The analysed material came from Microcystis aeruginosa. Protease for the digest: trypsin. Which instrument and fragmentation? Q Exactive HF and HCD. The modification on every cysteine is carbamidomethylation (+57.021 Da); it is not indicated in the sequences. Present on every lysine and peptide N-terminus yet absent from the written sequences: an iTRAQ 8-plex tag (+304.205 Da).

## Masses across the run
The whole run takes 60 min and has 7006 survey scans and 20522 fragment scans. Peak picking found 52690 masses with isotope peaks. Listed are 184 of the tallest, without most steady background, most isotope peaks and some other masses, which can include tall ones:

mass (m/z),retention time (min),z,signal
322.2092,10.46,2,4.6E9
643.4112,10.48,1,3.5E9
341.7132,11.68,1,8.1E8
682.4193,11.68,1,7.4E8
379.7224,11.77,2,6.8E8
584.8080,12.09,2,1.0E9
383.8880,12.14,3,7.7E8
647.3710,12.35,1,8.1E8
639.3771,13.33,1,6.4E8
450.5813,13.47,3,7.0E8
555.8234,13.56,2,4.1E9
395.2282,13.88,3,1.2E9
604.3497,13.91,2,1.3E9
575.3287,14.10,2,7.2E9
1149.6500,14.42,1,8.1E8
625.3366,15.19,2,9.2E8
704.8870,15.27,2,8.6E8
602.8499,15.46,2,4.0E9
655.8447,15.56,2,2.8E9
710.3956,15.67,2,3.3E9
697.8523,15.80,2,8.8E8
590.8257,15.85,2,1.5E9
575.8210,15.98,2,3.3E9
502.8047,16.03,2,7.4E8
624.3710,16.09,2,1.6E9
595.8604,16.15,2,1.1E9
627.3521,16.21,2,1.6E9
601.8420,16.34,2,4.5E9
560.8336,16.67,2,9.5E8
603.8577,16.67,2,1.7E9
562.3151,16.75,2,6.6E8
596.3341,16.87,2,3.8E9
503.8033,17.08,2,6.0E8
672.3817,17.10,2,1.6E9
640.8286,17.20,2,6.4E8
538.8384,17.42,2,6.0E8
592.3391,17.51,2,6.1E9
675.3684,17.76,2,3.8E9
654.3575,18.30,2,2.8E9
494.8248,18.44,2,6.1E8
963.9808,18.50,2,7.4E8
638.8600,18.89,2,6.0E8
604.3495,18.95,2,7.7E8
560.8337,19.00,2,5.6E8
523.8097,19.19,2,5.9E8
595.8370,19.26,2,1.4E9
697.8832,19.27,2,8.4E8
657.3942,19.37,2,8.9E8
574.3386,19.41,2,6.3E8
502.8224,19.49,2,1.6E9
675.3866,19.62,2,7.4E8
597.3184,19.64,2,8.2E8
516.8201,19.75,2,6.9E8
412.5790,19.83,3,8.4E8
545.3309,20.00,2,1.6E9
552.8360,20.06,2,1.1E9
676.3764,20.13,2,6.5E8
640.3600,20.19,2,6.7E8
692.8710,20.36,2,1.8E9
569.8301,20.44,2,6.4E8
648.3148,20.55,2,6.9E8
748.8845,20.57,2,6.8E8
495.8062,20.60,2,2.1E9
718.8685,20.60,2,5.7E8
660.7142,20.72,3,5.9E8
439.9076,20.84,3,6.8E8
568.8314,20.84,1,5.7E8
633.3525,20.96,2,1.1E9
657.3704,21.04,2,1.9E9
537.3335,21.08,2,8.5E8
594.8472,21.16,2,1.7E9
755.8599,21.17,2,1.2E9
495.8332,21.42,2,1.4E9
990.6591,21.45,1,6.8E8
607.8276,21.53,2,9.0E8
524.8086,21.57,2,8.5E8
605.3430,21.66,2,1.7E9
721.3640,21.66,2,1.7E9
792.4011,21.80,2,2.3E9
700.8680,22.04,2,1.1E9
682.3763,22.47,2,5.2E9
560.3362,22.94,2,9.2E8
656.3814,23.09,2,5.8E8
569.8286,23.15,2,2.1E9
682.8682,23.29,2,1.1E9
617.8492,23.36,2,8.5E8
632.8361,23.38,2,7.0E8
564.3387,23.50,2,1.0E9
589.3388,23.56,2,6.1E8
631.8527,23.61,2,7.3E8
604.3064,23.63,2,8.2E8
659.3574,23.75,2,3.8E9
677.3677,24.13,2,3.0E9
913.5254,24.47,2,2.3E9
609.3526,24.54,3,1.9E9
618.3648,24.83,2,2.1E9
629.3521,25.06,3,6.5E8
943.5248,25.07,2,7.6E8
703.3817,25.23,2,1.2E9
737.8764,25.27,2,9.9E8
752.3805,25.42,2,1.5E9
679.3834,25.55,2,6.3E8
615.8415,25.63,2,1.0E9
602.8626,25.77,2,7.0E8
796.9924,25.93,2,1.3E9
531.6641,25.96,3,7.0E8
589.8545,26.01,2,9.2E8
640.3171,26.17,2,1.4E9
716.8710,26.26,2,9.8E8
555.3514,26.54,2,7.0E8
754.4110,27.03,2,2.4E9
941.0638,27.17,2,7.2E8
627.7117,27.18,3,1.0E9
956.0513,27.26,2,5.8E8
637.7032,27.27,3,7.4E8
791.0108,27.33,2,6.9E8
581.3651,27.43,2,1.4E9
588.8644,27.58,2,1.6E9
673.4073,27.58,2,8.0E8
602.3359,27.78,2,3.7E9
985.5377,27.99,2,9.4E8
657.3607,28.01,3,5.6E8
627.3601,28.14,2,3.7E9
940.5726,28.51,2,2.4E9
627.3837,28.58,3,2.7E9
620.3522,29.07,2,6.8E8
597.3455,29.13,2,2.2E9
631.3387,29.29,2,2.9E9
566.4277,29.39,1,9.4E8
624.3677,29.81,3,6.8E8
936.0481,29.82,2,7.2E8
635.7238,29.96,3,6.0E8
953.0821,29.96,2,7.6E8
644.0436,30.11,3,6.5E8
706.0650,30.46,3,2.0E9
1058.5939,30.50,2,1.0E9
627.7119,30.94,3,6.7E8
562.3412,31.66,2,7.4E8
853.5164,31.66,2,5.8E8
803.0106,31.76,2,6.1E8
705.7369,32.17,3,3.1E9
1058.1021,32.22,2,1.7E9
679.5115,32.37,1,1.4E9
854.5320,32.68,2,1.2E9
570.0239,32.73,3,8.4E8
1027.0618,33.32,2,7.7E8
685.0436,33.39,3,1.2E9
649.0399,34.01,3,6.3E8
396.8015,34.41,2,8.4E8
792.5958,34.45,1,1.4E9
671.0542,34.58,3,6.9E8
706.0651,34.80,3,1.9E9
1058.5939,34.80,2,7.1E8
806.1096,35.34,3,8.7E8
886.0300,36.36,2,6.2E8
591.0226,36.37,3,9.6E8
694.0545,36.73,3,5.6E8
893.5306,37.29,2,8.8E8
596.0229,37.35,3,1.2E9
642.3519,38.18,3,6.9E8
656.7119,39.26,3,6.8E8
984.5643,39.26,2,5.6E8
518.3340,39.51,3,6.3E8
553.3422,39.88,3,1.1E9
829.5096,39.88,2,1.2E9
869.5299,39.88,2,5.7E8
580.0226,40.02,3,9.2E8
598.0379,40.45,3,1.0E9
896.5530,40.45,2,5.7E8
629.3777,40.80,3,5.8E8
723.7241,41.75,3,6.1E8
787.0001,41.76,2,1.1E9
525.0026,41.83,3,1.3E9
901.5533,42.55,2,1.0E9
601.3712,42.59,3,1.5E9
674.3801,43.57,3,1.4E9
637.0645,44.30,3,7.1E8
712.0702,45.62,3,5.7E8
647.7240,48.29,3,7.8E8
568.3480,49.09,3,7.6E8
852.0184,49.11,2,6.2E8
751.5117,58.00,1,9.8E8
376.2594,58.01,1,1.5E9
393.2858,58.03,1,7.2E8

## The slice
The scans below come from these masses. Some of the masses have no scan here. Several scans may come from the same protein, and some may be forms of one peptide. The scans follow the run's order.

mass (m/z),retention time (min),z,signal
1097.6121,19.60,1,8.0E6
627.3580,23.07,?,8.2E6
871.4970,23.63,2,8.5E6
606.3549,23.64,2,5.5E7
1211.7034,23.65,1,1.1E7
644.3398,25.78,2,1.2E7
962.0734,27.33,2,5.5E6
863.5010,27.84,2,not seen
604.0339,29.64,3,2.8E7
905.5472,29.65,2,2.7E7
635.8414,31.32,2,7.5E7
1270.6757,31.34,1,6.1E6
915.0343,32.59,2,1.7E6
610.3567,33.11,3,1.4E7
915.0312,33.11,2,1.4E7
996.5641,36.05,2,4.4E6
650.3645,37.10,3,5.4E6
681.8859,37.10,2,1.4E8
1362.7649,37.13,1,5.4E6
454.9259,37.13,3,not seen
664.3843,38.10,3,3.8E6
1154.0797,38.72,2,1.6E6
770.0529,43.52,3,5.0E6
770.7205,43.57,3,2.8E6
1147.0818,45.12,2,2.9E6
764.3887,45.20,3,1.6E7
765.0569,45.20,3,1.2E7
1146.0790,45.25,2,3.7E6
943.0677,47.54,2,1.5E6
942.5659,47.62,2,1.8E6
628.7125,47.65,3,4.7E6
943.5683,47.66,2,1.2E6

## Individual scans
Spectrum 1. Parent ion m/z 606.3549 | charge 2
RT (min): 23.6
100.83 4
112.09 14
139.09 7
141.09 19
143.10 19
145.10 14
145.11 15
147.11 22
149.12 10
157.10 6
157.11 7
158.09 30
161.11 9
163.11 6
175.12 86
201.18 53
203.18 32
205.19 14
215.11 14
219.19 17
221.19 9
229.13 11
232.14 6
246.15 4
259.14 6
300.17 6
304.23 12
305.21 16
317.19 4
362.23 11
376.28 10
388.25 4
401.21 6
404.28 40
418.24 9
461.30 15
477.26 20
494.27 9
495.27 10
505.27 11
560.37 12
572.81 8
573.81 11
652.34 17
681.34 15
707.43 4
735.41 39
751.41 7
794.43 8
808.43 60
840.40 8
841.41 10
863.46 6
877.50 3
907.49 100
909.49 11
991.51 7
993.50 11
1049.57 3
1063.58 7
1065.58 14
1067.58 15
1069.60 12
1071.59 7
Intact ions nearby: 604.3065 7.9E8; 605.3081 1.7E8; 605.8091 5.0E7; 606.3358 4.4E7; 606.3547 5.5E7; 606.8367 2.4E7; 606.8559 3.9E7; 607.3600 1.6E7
ID: VGVFSTAAR [0.99]
Assigned peaks:
112.09,R-NH3 immonium
157.11,y1-H2O
158.09,y1-NH3
175.12,y1
229.13,y2-NH3
246.15,y2
300.17,y3-NH3
317.19,y3
376.28,a1
401.21,y4-NH3
404.28,b1
418.24,y4
461.30,b2
505.27,y5
560.37,b3
652.34,y6
707.43,b4
751.41,y7
808.43,y8
877.50,b6-H2O

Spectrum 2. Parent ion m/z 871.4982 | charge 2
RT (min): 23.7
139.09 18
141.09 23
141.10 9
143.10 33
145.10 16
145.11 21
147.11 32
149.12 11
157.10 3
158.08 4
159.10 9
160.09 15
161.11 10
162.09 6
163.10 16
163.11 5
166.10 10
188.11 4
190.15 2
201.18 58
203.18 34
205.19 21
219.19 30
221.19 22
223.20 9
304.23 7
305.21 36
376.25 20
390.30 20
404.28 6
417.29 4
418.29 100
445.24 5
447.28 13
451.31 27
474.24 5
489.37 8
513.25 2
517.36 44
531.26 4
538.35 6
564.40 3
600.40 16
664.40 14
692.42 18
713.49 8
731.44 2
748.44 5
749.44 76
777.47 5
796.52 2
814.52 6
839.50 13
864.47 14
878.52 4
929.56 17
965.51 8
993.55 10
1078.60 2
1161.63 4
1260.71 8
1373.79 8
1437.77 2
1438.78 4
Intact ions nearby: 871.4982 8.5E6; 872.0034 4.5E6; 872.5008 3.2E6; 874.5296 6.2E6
ID: IVM(+15.99)LTN(+0.98)GPGSK [0.99]
Assigned peaks:
305.21,intact tag
390.30,a1
418.29,b1
451.31,y1
489.37,a2
517.36,b2
538.35,y2
600.40,b3-CH4SO
664.40,b3
692.42,y4
713.49,b4-CH4SO
731.44,y5-H2O
749.44,y5
777.47,b4
814.52,b5-CH4SO
839.50,p-CH4SO++
864.47,y6
878.52,b5
929.56,b6-CH4SO
965.51,y7
993.55,b6
1078.60,y8
1161.63,y9-CH4SO

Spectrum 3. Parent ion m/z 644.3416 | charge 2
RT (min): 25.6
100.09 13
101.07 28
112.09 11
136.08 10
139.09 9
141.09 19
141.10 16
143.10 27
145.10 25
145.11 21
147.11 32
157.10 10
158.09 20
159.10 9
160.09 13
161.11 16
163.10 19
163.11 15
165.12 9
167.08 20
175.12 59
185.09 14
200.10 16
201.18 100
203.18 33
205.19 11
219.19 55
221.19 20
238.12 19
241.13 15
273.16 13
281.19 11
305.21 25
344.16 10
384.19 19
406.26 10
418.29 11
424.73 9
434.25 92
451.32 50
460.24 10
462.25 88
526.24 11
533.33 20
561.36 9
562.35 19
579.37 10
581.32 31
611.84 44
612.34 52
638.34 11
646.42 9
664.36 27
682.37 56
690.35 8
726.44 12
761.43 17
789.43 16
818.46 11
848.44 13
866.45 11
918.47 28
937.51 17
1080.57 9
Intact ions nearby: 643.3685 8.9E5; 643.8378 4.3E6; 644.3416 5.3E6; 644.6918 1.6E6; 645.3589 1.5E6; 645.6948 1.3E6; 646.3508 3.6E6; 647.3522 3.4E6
ID: EVLDGFM(+15.99)R with an M+1 precursor [0.99]
Assigned peaks:
112.09,R-NH3 immonium
158.09,y1-NH3
175.12,y1
406.26,a1
434.25,b1
462.25,y4-CH4SO
526.24,y4
533.33,b2
611.84,p-CH4SO++
612.34,p-CH4SO++ isotope
646.42,b3
761.43,b4
789.43,y7-CH4SO
818.46,b5

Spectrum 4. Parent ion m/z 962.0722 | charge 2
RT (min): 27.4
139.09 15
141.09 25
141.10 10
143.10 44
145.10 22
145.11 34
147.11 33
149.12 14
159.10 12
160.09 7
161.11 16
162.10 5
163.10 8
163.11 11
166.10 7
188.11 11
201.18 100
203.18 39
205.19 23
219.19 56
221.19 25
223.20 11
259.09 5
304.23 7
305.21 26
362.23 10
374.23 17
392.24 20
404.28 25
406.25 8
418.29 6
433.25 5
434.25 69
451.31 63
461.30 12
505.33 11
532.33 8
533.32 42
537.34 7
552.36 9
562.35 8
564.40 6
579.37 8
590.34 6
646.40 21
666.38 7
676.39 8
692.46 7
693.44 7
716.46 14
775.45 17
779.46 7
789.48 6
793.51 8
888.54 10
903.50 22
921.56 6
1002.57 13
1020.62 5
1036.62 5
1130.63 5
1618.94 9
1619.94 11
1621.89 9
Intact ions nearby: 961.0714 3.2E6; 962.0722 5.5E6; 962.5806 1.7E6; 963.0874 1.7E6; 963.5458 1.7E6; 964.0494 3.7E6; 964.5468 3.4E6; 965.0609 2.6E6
ID: EVIEQVQTLQK [0.99]
Assigned peaks:
305.21,intact tag
406.25,a1
434.25,b1
451.31,y1
505.33,a2
533.32,b2
562.35,y2-NH3
579.37,y2
646.40,b3
692.46,y3
775.45,b4
793.51,y4
903.50,b5
921.56,y5
1002.57,b6
1020.62,y6
1130.63,b7
Further peaks fit a co-eluting peptide: VGAGSIVGAGSIVTK (2+, m/z 962.58): b2 461.30, b3 532.33, y2 552.36, b5 676.39, b6 789.48, b7 888.54, y8 1036.62

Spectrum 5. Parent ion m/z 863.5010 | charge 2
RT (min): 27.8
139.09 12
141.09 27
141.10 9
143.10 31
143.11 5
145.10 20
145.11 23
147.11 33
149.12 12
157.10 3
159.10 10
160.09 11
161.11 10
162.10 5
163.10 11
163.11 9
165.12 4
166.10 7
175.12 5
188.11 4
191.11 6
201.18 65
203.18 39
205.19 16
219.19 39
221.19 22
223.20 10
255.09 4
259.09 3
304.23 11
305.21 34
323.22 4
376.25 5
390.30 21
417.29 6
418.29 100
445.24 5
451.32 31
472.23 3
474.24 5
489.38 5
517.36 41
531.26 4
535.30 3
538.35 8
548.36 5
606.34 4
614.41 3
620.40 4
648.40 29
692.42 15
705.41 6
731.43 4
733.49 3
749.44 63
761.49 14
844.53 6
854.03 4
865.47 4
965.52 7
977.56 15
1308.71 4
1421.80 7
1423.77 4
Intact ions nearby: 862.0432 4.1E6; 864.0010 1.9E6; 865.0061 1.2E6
Compared with scan 2, this peptide measures about 15.99 Da lighter. Shared peaks include scan 2's b1, b2, y1, y2, y4, y5 and y7. Shifted by that mass: that scan's b3 to 648.40, b4 to 761.49, b6 to 977.56.
ID: IVMLTN(+0.98)GPGSK [0.99]
Assigned peaks:
305.21,intact tag
390.30,a1
418.29,b1
451.32,y1
517.36,b2
538.35,y2
620.40,a3
648.40,b3
692.42,y4
731.43,y5-H2O
733.49,a4
749.44,y5
761.49,b4
844.53,b5-H2O
965.52,y7
977.56,b6
1308.71,y10

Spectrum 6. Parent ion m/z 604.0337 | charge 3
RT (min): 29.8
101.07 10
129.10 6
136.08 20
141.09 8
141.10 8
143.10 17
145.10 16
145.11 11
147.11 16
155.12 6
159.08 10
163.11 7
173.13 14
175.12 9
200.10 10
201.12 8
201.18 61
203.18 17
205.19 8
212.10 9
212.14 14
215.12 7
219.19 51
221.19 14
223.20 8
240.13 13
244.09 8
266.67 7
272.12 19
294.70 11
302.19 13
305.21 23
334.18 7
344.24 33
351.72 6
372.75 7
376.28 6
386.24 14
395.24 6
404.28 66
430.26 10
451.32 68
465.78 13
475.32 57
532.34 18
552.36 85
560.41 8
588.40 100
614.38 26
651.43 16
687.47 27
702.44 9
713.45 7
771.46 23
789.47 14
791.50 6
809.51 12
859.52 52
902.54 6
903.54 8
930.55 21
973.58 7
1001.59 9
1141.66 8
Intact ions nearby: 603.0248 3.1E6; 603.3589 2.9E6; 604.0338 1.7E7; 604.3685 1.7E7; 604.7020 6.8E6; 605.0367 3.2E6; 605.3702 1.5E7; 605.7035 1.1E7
ID: VALVGDAAGTVTK [0.99]
Assigned peaks:
159.08,int GT
173.13,int TV-CO
200.10,int AAG
201.12,int TV
244.09,int GDA
272.12,int VGD
305.21,intact tag
376.28,a1
404.28,b1
451.32,y1
475.32,b2
552.36,y2
560.41,a3
588.40,b3
651.43,y3
687.47,b4
791.50,y5-H2O
809.51,y5
859.52,b6
930.55,b7
1001.59,b8

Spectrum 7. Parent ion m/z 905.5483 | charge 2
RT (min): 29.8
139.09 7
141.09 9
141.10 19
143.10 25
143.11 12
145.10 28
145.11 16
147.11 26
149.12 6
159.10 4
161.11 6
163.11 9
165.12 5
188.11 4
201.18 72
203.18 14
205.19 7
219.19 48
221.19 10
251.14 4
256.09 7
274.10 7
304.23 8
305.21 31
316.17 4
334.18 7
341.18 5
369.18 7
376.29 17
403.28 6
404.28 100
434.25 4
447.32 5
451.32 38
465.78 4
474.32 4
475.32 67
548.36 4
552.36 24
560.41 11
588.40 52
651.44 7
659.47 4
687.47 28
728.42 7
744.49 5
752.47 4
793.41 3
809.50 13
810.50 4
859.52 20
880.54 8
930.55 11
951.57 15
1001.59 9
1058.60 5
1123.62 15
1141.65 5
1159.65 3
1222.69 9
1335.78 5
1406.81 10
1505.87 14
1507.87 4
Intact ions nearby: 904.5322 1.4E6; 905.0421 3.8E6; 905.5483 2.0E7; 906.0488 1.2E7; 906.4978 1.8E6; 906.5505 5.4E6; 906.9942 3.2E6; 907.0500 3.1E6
The same neutral mass as scan 6, at another charge and at about the same time. The peaks in common include that scan's b4, b6, b7, b8, y1, y2, y3 and y5.
ID: VALVGDAAGTVTK [0.99]
Assigned peaks:
305.21,intact tag
376.29,a1
404.28,b1
447.32,a2
451.32,y1
475.32,b2
552.36,y2
560.41,a3
588.40,b3
651.44,y3
659.47,a4
687.47,b4
744.49,b5
752.47,y4
809.50,y5
859.52,b6
880.54,y6
930.55,b7
951.57,y7
1001.59,b8
1058.60,b9
1123.62,y9
1141.65,b10-H2O
1159.65,b10
1222.69,y10
1335.78,y11
1406.81,y12

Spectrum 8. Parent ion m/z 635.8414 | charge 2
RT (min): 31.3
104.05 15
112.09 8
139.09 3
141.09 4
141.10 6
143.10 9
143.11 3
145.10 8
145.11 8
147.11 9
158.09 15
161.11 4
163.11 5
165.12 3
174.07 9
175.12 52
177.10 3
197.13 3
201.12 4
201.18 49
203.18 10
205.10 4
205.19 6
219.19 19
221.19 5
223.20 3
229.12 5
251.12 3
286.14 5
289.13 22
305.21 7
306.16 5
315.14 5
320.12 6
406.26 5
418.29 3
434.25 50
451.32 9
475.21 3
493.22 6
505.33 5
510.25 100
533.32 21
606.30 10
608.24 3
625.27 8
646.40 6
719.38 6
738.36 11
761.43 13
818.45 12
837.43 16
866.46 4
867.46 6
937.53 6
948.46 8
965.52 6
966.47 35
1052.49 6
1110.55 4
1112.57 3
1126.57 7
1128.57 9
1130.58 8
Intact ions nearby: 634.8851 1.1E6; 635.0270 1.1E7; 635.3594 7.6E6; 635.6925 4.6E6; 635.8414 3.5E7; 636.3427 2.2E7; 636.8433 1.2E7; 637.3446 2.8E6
ID: EVLDGFMR [0.99]
Assigned peaks:
104.05,M immonium
112.09,R-NH3 immonium
158.09,y1-NH3
175.12,y1
177.10,int GF-CO
201.12,int LD-CO
205.10,int GF
229.12,int LD
286.14,int LDG
289.13,y2-NH3
306.16,y2
320.12,int DGF
406.26,a1
434.25,b1
493.22,y4-NH3
505.33,a2
510.25,y4
533.32,b2
625.27,y5
646.40,b3
738.36,y6
761.43,b4
818.45,b5
837.43,y7
937.53,a6
965.52,b6

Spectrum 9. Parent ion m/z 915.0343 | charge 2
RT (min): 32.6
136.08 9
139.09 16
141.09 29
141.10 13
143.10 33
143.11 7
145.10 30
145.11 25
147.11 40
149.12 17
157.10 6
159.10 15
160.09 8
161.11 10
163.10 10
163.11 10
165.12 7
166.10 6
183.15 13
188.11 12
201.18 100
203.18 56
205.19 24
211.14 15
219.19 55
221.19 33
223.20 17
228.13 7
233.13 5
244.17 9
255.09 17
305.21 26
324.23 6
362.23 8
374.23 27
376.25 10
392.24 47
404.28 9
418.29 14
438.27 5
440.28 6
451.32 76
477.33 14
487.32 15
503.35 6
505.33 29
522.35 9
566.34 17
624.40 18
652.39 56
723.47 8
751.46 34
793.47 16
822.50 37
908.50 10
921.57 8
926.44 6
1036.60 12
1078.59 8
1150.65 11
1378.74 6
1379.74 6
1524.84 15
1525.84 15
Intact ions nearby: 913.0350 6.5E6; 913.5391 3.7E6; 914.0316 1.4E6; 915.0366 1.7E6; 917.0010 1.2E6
ID: SLFVAVDNIDK [0.99]
Assigned peaks:
305.21,intact tag
392.24,b1
451.32,y1
477.33,a2
487.32,b2-H2O
505.33,b2
566.34,y2
624.40,a3
652.39,b3
723.47,a4
751.46,b4
793.47,y4
822.50,b5
908.50,y5
921.57,b6
1036.60,b7
1078.59,y7
1150.65,b8
1378.74,b10
1379.74,b10 isotope

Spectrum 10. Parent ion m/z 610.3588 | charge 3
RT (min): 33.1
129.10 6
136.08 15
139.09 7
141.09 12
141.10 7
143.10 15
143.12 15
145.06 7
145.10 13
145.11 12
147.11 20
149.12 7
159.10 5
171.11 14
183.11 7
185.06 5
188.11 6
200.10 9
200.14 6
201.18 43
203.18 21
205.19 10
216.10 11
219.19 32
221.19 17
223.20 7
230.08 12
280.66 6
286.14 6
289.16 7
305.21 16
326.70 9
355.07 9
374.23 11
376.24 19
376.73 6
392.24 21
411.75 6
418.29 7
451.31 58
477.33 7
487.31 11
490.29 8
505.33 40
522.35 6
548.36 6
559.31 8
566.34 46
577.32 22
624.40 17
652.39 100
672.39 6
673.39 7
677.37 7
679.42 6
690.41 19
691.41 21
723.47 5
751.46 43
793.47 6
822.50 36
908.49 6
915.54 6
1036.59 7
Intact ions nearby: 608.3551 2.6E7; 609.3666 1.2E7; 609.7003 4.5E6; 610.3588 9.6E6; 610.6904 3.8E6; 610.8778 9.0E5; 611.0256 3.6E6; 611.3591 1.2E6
Same neutral mass as scan 9, in a different charge state. Shared peaks include scan 9's b3, b4, b5, b7, y1, y2, y4 and y5.
ID: SLFVAVDNIDK [0.99]
Assigned peaks:
143.12,int VA-CO
171.11,int VA
230.08,int DN
286.14,int AVD
305.21,intact tag
392.24,b1
451.31,y1
477.33,a2
487.31,b2-H2O
505.33,b2
566.34,y2
624.40,a3
652.39,b3
679.42,y3
723.47,a4
751.46,b4
793.47,y4
822.50,b5
908.49,y5
1036.59,b7

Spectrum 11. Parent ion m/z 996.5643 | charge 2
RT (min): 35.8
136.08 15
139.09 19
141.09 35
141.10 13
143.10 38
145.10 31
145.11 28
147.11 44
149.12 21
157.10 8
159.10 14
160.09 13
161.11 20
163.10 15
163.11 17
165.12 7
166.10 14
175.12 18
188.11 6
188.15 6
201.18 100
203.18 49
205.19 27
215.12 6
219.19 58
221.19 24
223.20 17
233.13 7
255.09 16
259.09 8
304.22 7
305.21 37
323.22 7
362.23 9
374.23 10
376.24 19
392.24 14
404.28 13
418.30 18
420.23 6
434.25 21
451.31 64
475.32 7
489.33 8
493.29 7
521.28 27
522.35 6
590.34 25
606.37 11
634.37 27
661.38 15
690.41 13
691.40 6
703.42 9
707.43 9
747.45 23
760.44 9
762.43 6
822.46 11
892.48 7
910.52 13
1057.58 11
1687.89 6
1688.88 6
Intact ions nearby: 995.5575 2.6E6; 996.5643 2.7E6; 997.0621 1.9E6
ID: SEIIYFLN(+0.98)QQK [0.85] or SEIIYFLNQQ(+0.98)K [0.10]
Assigned peaks for the first candidate:
136.08,Y immonium
305.21,intact tag
392.24,b1
451.31,y1
493.29,a2
521.28,b2
606.37,a3
634.37,b3
690.41,y3-NH3
707.43,y3
747.45,b4
822.46,y4
910.52,b5
1057.58,b6

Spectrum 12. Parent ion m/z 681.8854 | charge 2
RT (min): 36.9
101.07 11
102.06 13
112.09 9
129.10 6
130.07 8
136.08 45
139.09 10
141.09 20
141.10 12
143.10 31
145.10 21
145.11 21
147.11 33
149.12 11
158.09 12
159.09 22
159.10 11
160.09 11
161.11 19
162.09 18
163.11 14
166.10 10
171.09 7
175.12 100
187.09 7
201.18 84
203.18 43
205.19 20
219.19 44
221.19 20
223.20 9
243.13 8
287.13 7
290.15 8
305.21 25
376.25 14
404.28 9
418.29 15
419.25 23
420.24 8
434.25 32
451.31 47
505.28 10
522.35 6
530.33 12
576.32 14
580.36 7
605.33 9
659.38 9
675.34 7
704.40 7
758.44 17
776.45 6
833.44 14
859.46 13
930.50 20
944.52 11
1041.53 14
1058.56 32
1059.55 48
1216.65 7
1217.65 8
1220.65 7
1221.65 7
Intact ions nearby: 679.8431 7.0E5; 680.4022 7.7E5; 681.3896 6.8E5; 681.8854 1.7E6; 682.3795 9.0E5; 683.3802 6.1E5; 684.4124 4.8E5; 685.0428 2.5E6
ID: NWVEILER [0.99]
Assigned peaks:
102.06,E immonium
112.09,R-NH3 immonium
158.09,y1-NH3
159.09,W immonium
175.12,y1
287.13,y2-NH3
305.21,intact tag
419.25,b1
530.33,y4
605.33,b2
659.38,y5
704.40,b3
758.44,y6
833.44,b4
944.52,y7

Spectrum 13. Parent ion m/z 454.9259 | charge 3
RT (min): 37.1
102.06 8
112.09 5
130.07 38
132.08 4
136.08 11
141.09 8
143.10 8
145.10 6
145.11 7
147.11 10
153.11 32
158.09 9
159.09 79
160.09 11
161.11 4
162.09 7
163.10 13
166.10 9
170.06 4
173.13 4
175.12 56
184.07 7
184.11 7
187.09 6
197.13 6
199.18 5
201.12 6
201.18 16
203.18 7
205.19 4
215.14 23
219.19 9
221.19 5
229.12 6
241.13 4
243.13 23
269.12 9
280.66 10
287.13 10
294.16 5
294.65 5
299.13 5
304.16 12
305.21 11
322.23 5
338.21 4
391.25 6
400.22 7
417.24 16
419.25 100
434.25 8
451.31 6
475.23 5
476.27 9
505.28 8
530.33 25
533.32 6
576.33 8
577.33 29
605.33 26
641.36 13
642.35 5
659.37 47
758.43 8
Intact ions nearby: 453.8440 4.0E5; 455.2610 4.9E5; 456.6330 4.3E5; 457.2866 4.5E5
Same neutral mass as scan 12, in a different charge state and at about the same time. Shared peaks include scan 12's b1, b2, y1, y4, y5 and y6.
ID: NWVEILER [0.99]
Assigned peaks:
102.06,E immonium
112.09,R-NH3 immonium
158.09,y1-NH3
159.09,W immonium
175.12,y1
201.12,int VE-CO
215.14,int EI-CO
229.12,int VE
243.13,int EI
287.13,y2-NH3
304.16,y2
391.25,a1
400.22,y3-NH3
417.24,y3
419.25,b1
530.33,y4
577.33,a2
605.33,b2
641.36,y5-H2O
642.35,y5-NH3
659.37,y5
758.43,y6

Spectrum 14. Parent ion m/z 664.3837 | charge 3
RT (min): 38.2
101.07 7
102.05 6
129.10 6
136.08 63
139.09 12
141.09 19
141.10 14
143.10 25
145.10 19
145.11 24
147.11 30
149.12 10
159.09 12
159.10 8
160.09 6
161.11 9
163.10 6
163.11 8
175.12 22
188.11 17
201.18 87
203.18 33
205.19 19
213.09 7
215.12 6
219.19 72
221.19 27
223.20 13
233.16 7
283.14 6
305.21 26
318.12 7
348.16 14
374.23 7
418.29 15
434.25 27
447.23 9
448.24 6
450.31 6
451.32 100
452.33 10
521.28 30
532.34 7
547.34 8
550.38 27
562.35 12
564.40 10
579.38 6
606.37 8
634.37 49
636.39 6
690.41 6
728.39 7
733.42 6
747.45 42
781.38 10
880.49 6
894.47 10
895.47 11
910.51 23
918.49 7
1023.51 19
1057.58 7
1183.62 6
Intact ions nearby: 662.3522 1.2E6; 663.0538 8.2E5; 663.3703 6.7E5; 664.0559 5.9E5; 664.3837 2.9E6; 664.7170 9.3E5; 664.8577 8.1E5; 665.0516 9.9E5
Relative to scan 11, this peptide measures about 0.98 Da lighter. Recurring here: that scan's b2, b3, b4, b5, b6 and y1.
ID: SEIIYFLNQQK [0.99]
Assigned peaks:
101.07,Q immonium
102.05,E immonium
136.08,Y immonium
305.21,intact tag
451.32,y1
521.28,b2
562.35,y2-NH3
579.38,y2
606.37,a3
634.37,b3
690.41,y3-NH3
747.45,b4
910.51,b5
1057.58,b6

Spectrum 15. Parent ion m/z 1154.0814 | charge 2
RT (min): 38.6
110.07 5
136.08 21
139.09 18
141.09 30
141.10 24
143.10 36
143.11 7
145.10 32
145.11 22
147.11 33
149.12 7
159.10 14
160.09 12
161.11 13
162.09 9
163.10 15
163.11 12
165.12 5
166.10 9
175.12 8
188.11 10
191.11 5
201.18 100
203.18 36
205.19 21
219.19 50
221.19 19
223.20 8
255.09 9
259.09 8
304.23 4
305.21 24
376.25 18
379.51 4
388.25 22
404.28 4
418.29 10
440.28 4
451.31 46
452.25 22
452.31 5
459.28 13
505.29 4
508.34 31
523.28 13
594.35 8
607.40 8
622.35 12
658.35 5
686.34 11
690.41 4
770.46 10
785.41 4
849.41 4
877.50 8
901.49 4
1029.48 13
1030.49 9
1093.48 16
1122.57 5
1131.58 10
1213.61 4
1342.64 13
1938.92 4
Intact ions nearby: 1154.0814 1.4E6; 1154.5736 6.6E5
ID: M(+15.99)AYYEDLAEMYVGK [0.90]
Assigned peaks:
136.08,Y immonium
305.21,intact tag
451.31,y1
452.25,b1
459.28,b2-CH4SO
508.34,y2
523.28,b2
607.40,y3
622.35,b3-CH4SO
658.35,a3
686.34,b3
770.46,y4
785.41,b4-CH4SO
849.41,b4
1029.48,b6-CH4SO
1093.48,b6
1342.64,b9-CH4SO

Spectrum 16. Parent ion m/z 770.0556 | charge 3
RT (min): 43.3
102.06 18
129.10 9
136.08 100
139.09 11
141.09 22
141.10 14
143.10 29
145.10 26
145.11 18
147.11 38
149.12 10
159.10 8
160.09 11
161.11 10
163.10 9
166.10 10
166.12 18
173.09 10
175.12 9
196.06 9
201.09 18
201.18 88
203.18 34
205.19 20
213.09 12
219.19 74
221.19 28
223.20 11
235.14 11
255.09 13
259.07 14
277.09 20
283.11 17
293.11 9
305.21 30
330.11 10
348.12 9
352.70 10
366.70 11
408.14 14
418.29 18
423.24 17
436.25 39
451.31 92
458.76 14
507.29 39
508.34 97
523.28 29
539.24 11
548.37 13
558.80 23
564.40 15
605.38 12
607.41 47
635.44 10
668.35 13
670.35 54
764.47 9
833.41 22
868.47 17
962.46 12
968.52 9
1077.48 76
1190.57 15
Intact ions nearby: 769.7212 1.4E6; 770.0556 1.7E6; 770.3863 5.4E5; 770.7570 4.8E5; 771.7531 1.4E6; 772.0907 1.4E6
ID: MAYYEDLAEM(+15.99)YVGK with an M+1 precursor [0.99]
Assigned peaks:
102.06,E immonium
136.08,Y immonium
305.21,intact tag
330.11,int AEM(+15.99)-H2O
348.12,int AEM(+15.99)
408.14,int YED
436.25,b1
451.31,y1
507.29,b2
508.34,y2
607.41,y3
670.35,b3
833.41,b4
962.46,b5
1077.48,b6
1190.57,b7

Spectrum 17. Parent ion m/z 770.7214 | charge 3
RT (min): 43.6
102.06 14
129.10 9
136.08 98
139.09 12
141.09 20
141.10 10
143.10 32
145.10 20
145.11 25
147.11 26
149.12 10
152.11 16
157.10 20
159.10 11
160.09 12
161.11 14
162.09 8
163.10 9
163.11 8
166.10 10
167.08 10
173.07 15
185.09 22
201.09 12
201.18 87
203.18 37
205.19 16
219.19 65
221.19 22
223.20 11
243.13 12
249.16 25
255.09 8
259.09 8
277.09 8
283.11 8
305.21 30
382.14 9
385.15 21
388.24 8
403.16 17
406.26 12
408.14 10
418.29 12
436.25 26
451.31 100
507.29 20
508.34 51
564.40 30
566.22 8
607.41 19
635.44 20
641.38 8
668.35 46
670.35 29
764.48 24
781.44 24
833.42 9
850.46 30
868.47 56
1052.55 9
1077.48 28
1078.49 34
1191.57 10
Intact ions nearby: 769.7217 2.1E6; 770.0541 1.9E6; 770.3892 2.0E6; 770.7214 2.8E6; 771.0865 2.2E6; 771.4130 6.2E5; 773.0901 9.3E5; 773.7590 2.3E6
ID: MAYYEDLAEM(+15.99)YVGK with an M+3 precursor [0.99]
Assigned peaks:
102.06,E immonium
136.08,Y immonium
305.21,intact tag
408.14,int YED
436.25,b1
451.31,y1
507.29,b2
508.34,y2
607.41,y3
670.35,b3
833.42,b4
1077.48,b6
1078.49,b6 isotope

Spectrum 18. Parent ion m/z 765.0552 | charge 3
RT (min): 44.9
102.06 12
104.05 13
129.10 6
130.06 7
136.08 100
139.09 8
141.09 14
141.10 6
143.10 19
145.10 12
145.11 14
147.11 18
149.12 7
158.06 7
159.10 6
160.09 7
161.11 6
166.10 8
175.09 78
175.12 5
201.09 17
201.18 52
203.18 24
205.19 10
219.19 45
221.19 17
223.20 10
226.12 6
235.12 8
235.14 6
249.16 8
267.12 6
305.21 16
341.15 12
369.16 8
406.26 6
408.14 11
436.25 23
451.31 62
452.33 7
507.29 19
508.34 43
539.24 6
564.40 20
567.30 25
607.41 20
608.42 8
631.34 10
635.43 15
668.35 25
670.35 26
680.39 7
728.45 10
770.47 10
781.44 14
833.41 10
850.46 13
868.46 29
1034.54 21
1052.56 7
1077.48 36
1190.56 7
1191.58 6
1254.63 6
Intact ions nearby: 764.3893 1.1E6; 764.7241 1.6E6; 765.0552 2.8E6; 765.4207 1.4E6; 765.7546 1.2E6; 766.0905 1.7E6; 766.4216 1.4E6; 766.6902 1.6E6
ID: MAYYEDLAEMYVGK with an M+2 precursor [0.99]
Assigned peaks:
102.06,E immonium
104.05,M immonium
136.08,Y immonium
305.21,intact tag
408.14,int YED
436.25,b1
451.31,y1
507.29,b2
508.34,y2
607.41,y3
670.35,b3
770.47,y4
833.41,b4
1077.48,b6
1190.56,b7

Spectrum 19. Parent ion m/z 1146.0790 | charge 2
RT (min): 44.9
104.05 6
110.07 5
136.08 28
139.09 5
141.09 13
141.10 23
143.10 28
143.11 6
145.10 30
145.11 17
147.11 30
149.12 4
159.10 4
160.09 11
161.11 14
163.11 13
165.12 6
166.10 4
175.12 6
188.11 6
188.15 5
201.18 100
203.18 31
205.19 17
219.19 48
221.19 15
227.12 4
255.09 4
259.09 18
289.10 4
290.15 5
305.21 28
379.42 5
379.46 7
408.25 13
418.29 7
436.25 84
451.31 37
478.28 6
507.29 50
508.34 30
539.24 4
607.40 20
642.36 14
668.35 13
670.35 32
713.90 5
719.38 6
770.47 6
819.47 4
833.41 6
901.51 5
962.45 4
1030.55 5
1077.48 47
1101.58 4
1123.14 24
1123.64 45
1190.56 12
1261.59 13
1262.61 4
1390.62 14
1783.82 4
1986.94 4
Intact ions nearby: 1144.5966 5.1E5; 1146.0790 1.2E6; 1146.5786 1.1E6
Relative to scan 15, the neutral mass is about 16.00 Da lighter. The peaks in common include that scan's y1, y2, y3 and y4. Moved by the same mass: scan 15's b1 to 436.25, b2 to 507.29, b3 to 670.35, b4 to 833.41, b6 to 1077.48.
ID: MAYYEDLAEMYVGK [0.99]
Assigned peaks:
104.05,M immonium
136.08,Y immonium
408.25,a1
436.25,b1
451.31,y1
507.29,b2
508.34,y2
607.40,y3
642.36,a3
670.35,b3
770.47,y4
833.41,b4
901.51,y5
962.45,b5
1030.55,y6
1077.48,b6
1101.58,y7
1190.56,b7
1261.59,b8
1390.62,b9
1783.82,b12

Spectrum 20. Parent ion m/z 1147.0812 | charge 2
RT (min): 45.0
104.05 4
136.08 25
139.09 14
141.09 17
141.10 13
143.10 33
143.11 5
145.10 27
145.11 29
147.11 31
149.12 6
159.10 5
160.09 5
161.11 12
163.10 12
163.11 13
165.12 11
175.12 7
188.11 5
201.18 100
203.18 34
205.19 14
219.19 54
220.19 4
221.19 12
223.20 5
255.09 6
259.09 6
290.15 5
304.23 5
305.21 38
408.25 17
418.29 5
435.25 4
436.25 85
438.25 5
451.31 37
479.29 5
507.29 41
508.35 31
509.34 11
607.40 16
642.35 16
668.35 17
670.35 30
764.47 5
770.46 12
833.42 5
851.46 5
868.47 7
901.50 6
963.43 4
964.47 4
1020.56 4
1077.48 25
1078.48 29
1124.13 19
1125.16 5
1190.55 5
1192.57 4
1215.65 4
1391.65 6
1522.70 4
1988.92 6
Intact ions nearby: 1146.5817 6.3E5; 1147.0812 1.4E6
ID: MAYYEDLAEMYVGK with an M+2 precursor [0.99]
Assigned peaks:
104.05,M immonium
136.08,Y immonium
305.21,intact tag
408.25,a1
436.25,b1
451.31,y1
479.29,a2
507.29,b2
508.35,y2
607.40,y3
642.35,a3
670.35,b3
770.46,y4
833.42,b4
901.50,y5
1077.48,b6
1078.48,b6 isotope
1190.55,b7

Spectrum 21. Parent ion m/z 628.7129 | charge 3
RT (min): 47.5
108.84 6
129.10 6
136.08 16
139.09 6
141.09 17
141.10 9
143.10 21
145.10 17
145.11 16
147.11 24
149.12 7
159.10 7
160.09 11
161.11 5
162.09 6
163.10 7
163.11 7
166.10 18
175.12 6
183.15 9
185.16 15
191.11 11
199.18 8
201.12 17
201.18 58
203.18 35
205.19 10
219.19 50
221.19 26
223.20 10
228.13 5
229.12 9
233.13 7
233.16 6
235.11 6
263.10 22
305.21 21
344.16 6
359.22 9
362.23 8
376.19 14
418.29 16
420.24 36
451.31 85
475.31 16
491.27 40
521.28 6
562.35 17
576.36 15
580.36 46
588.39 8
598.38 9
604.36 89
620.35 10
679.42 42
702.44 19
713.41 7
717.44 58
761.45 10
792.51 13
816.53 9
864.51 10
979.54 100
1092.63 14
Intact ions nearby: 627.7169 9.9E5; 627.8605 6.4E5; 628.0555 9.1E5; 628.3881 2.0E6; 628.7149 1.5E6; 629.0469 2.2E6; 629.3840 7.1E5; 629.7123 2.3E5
ID: DALLFDIIVEK [0.99]
Assigned peaks:
201.12,int DI-CO
229.12,int DI
235.11,int FD-CO
263.10,int FD
305.21,intact tag
376.19,int LFD
420.24,b1
451.31,y1
491.27,b2
562.35,y2-H2O
576.36,a3
580.36,y2
604.36,b3
679.42,y3
717.44,b4
792.51,y4
864.51,b5
979.54,b6
1092.63,b7

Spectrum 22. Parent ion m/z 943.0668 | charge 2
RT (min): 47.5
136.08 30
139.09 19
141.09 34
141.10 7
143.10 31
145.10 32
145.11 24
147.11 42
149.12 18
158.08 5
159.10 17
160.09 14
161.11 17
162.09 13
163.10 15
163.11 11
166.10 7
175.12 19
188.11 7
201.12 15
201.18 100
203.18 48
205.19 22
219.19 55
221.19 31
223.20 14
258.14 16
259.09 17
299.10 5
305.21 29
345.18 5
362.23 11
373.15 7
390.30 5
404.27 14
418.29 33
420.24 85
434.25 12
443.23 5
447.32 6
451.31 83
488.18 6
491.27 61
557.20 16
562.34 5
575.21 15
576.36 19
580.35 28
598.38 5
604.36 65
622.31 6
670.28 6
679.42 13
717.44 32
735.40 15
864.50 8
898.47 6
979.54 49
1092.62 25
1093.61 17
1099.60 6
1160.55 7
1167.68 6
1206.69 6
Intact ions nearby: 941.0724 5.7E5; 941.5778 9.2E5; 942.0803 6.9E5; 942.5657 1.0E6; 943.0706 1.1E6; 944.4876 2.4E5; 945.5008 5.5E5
ID: DALLFDIIVEK with an M+1 precursor [0.99]
Assigned peaks:
305.21,intact tag
420.24,b1
451.31,y1
491.27,b2
562.34,y2-H2O
576.36,a3
580.35,y2
604.36,b3
679.42,y3
717.44,b4
864.50,b5
979.54,b6
1092.62,b7
1167.68,y7

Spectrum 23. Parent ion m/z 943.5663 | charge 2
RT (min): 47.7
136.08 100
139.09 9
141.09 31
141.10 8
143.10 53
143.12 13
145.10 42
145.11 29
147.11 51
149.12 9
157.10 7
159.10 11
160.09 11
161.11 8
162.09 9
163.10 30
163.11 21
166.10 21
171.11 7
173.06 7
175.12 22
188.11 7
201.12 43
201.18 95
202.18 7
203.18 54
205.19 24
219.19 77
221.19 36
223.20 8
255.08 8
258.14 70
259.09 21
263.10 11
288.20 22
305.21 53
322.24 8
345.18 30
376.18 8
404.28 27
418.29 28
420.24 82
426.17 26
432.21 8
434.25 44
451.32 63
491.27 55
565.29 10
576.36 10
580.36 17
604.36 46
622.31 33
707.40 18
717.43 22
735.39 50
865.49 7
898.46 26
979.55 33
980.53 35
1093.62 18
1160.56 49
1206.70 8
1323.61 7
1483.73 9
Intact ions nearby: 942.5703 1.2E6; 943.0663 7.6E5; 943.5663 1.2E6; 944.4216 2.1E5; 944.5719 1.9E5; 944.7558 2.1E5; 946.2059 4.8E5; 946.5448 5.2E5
ID: DALLFDIIVEK with an M+2 precursor [0.99]
Assigned peaks:
420.24,b1
451.32,y1
491.27,b2
576.36,a3
580.36,y2
604.36,b3
717.43,b4
979.55,b6

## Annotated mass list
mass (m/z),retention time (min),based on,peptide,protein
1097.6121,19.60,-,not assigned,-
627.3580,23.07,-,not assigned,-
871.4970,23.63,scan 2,IVM(+15.99)LTN(+0.98)GPGSK,Bicarbonate transport system ATP-binding protein (B0JXJ6)
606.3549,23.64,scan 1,VGVFSTAAR,Bicarbonate transport system ATP-binding protein (B0JXJ6)
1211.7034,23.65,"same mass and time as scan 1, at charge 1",VGVFSTAAR,Bicarbonate transport system ATP-binding protein (B0JXJ6)
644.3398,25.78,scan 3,EVLDGFM(+15.99)R with an M+1 precursor,chlP
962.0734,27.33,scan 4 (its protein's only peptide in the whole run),EVIEQVQTLQK,Fe-S oxidoreductase (B0JSY3) (rests on one peptide)
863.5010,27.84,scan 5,IVMLTN(+0.98)GPGSK,Bicarbonate transport system ATP-binding protein (B0JXJ6)
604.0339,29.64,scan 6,VALVGDAAGTVTK,chlP
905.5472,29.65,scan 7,VALVGDAAGTVTK,chlP
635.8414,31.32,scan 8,EVLDGFMR,chlP
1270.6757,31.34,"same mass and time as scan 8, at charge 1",EVLDGFMR,chlP
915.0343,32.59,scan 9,SLFVAVDNIDK,Bicarbonate transport system ATP-binding protein (B0JXJ6)
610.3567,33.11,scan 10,SLFVAVDNIDK,Bicarbonate transport system ATP-binding protein (B0JXJ6)
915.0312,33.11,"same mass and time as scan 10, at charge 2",SLFVAVDNIDK,Bicarbonate transport system ATP-binding protein (B0JXJ6)
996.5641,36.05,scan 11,SEIIYFLN(+0.98)QQK (site uncertain),Bicarbonate transport system ATP-binding protein (B0JXJ6)
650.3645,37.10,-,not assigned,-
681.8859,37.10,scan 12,NWVEILER,Bicarbonate transport system ATP-binding protein (B0JXJ6)
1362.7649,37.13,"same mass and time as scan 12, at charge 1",NWVEILER,Bicarbonate transport system ATP-binding protein (B0JXJ6)
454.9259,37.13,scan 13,NWVEILER,Bicarbonate transport system ATP-binding protein (B0JXJ6)
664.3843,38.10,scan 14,SEIIYFLNQQK,Bicarbonate transport system ATP-binding protein (B0JXJ6)
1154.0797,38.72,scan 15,M(+15.99)AYYEDLAEMYVGK,chlP
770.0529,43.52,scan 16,MAYYEDLAEM(+15.99)YVGK with an M+1 precursor,chlP
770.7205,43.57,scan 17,MAYYEDLAEM(+15.99)YVGK with an M+3 precursor,chlP
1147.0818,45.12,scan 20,MAYYEDLAEMYVGK with an M+2 precursor,chlP
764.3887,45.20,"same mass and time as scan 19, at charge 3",MAYYEDLAEMYVGK,chlP
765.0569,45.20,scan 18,MAYYEDLAEMYVGK with an M+2 precursor,chlP
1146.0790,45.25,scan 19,MAYYEDLAEMYVGK,chlP
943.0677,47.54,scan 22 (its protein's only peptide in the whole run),DALLFDIIVEK with an M+1 precursor,SMF family DNA processing protein (B0JMT6) (rests on one peptide)
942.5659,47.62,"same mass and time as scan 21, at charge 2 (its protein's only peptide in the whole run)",DALLFDIIVEK,SMF family DNA processing protein (B0JMT6) (rests on one peptide)
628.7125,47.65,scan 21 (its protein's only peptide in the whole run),DALLFDIIVEK,SMF family DNA processing protein (B0JMT6) (rests on one peptide)
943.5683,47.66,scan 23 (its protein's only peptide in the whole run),DALLFDIIVEK with an M+2 precursor,SMF family DNA processing protein (B0JMT6) (rests on one peptide)

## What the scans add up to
- Scans 1, 2, 5, 9, 10, 11, 12, 13 and 14: 5 peptides of Bicarbonate transport system ATP-binding protein (MAE_20010, B0JXJ6). These scans cover residues 2-12, 209-219, 248-258, 593-600 and 604-612 of its 672 residues.
- Scans 3, 6, 7, 8, 15, 16, 17, 18, 19 and 20: 3 peptides of Geranylgeranyl reductase (chlP, B0JWT7). These scans cover residues 93-100, 188-201 and 273-285 of its 405 residues.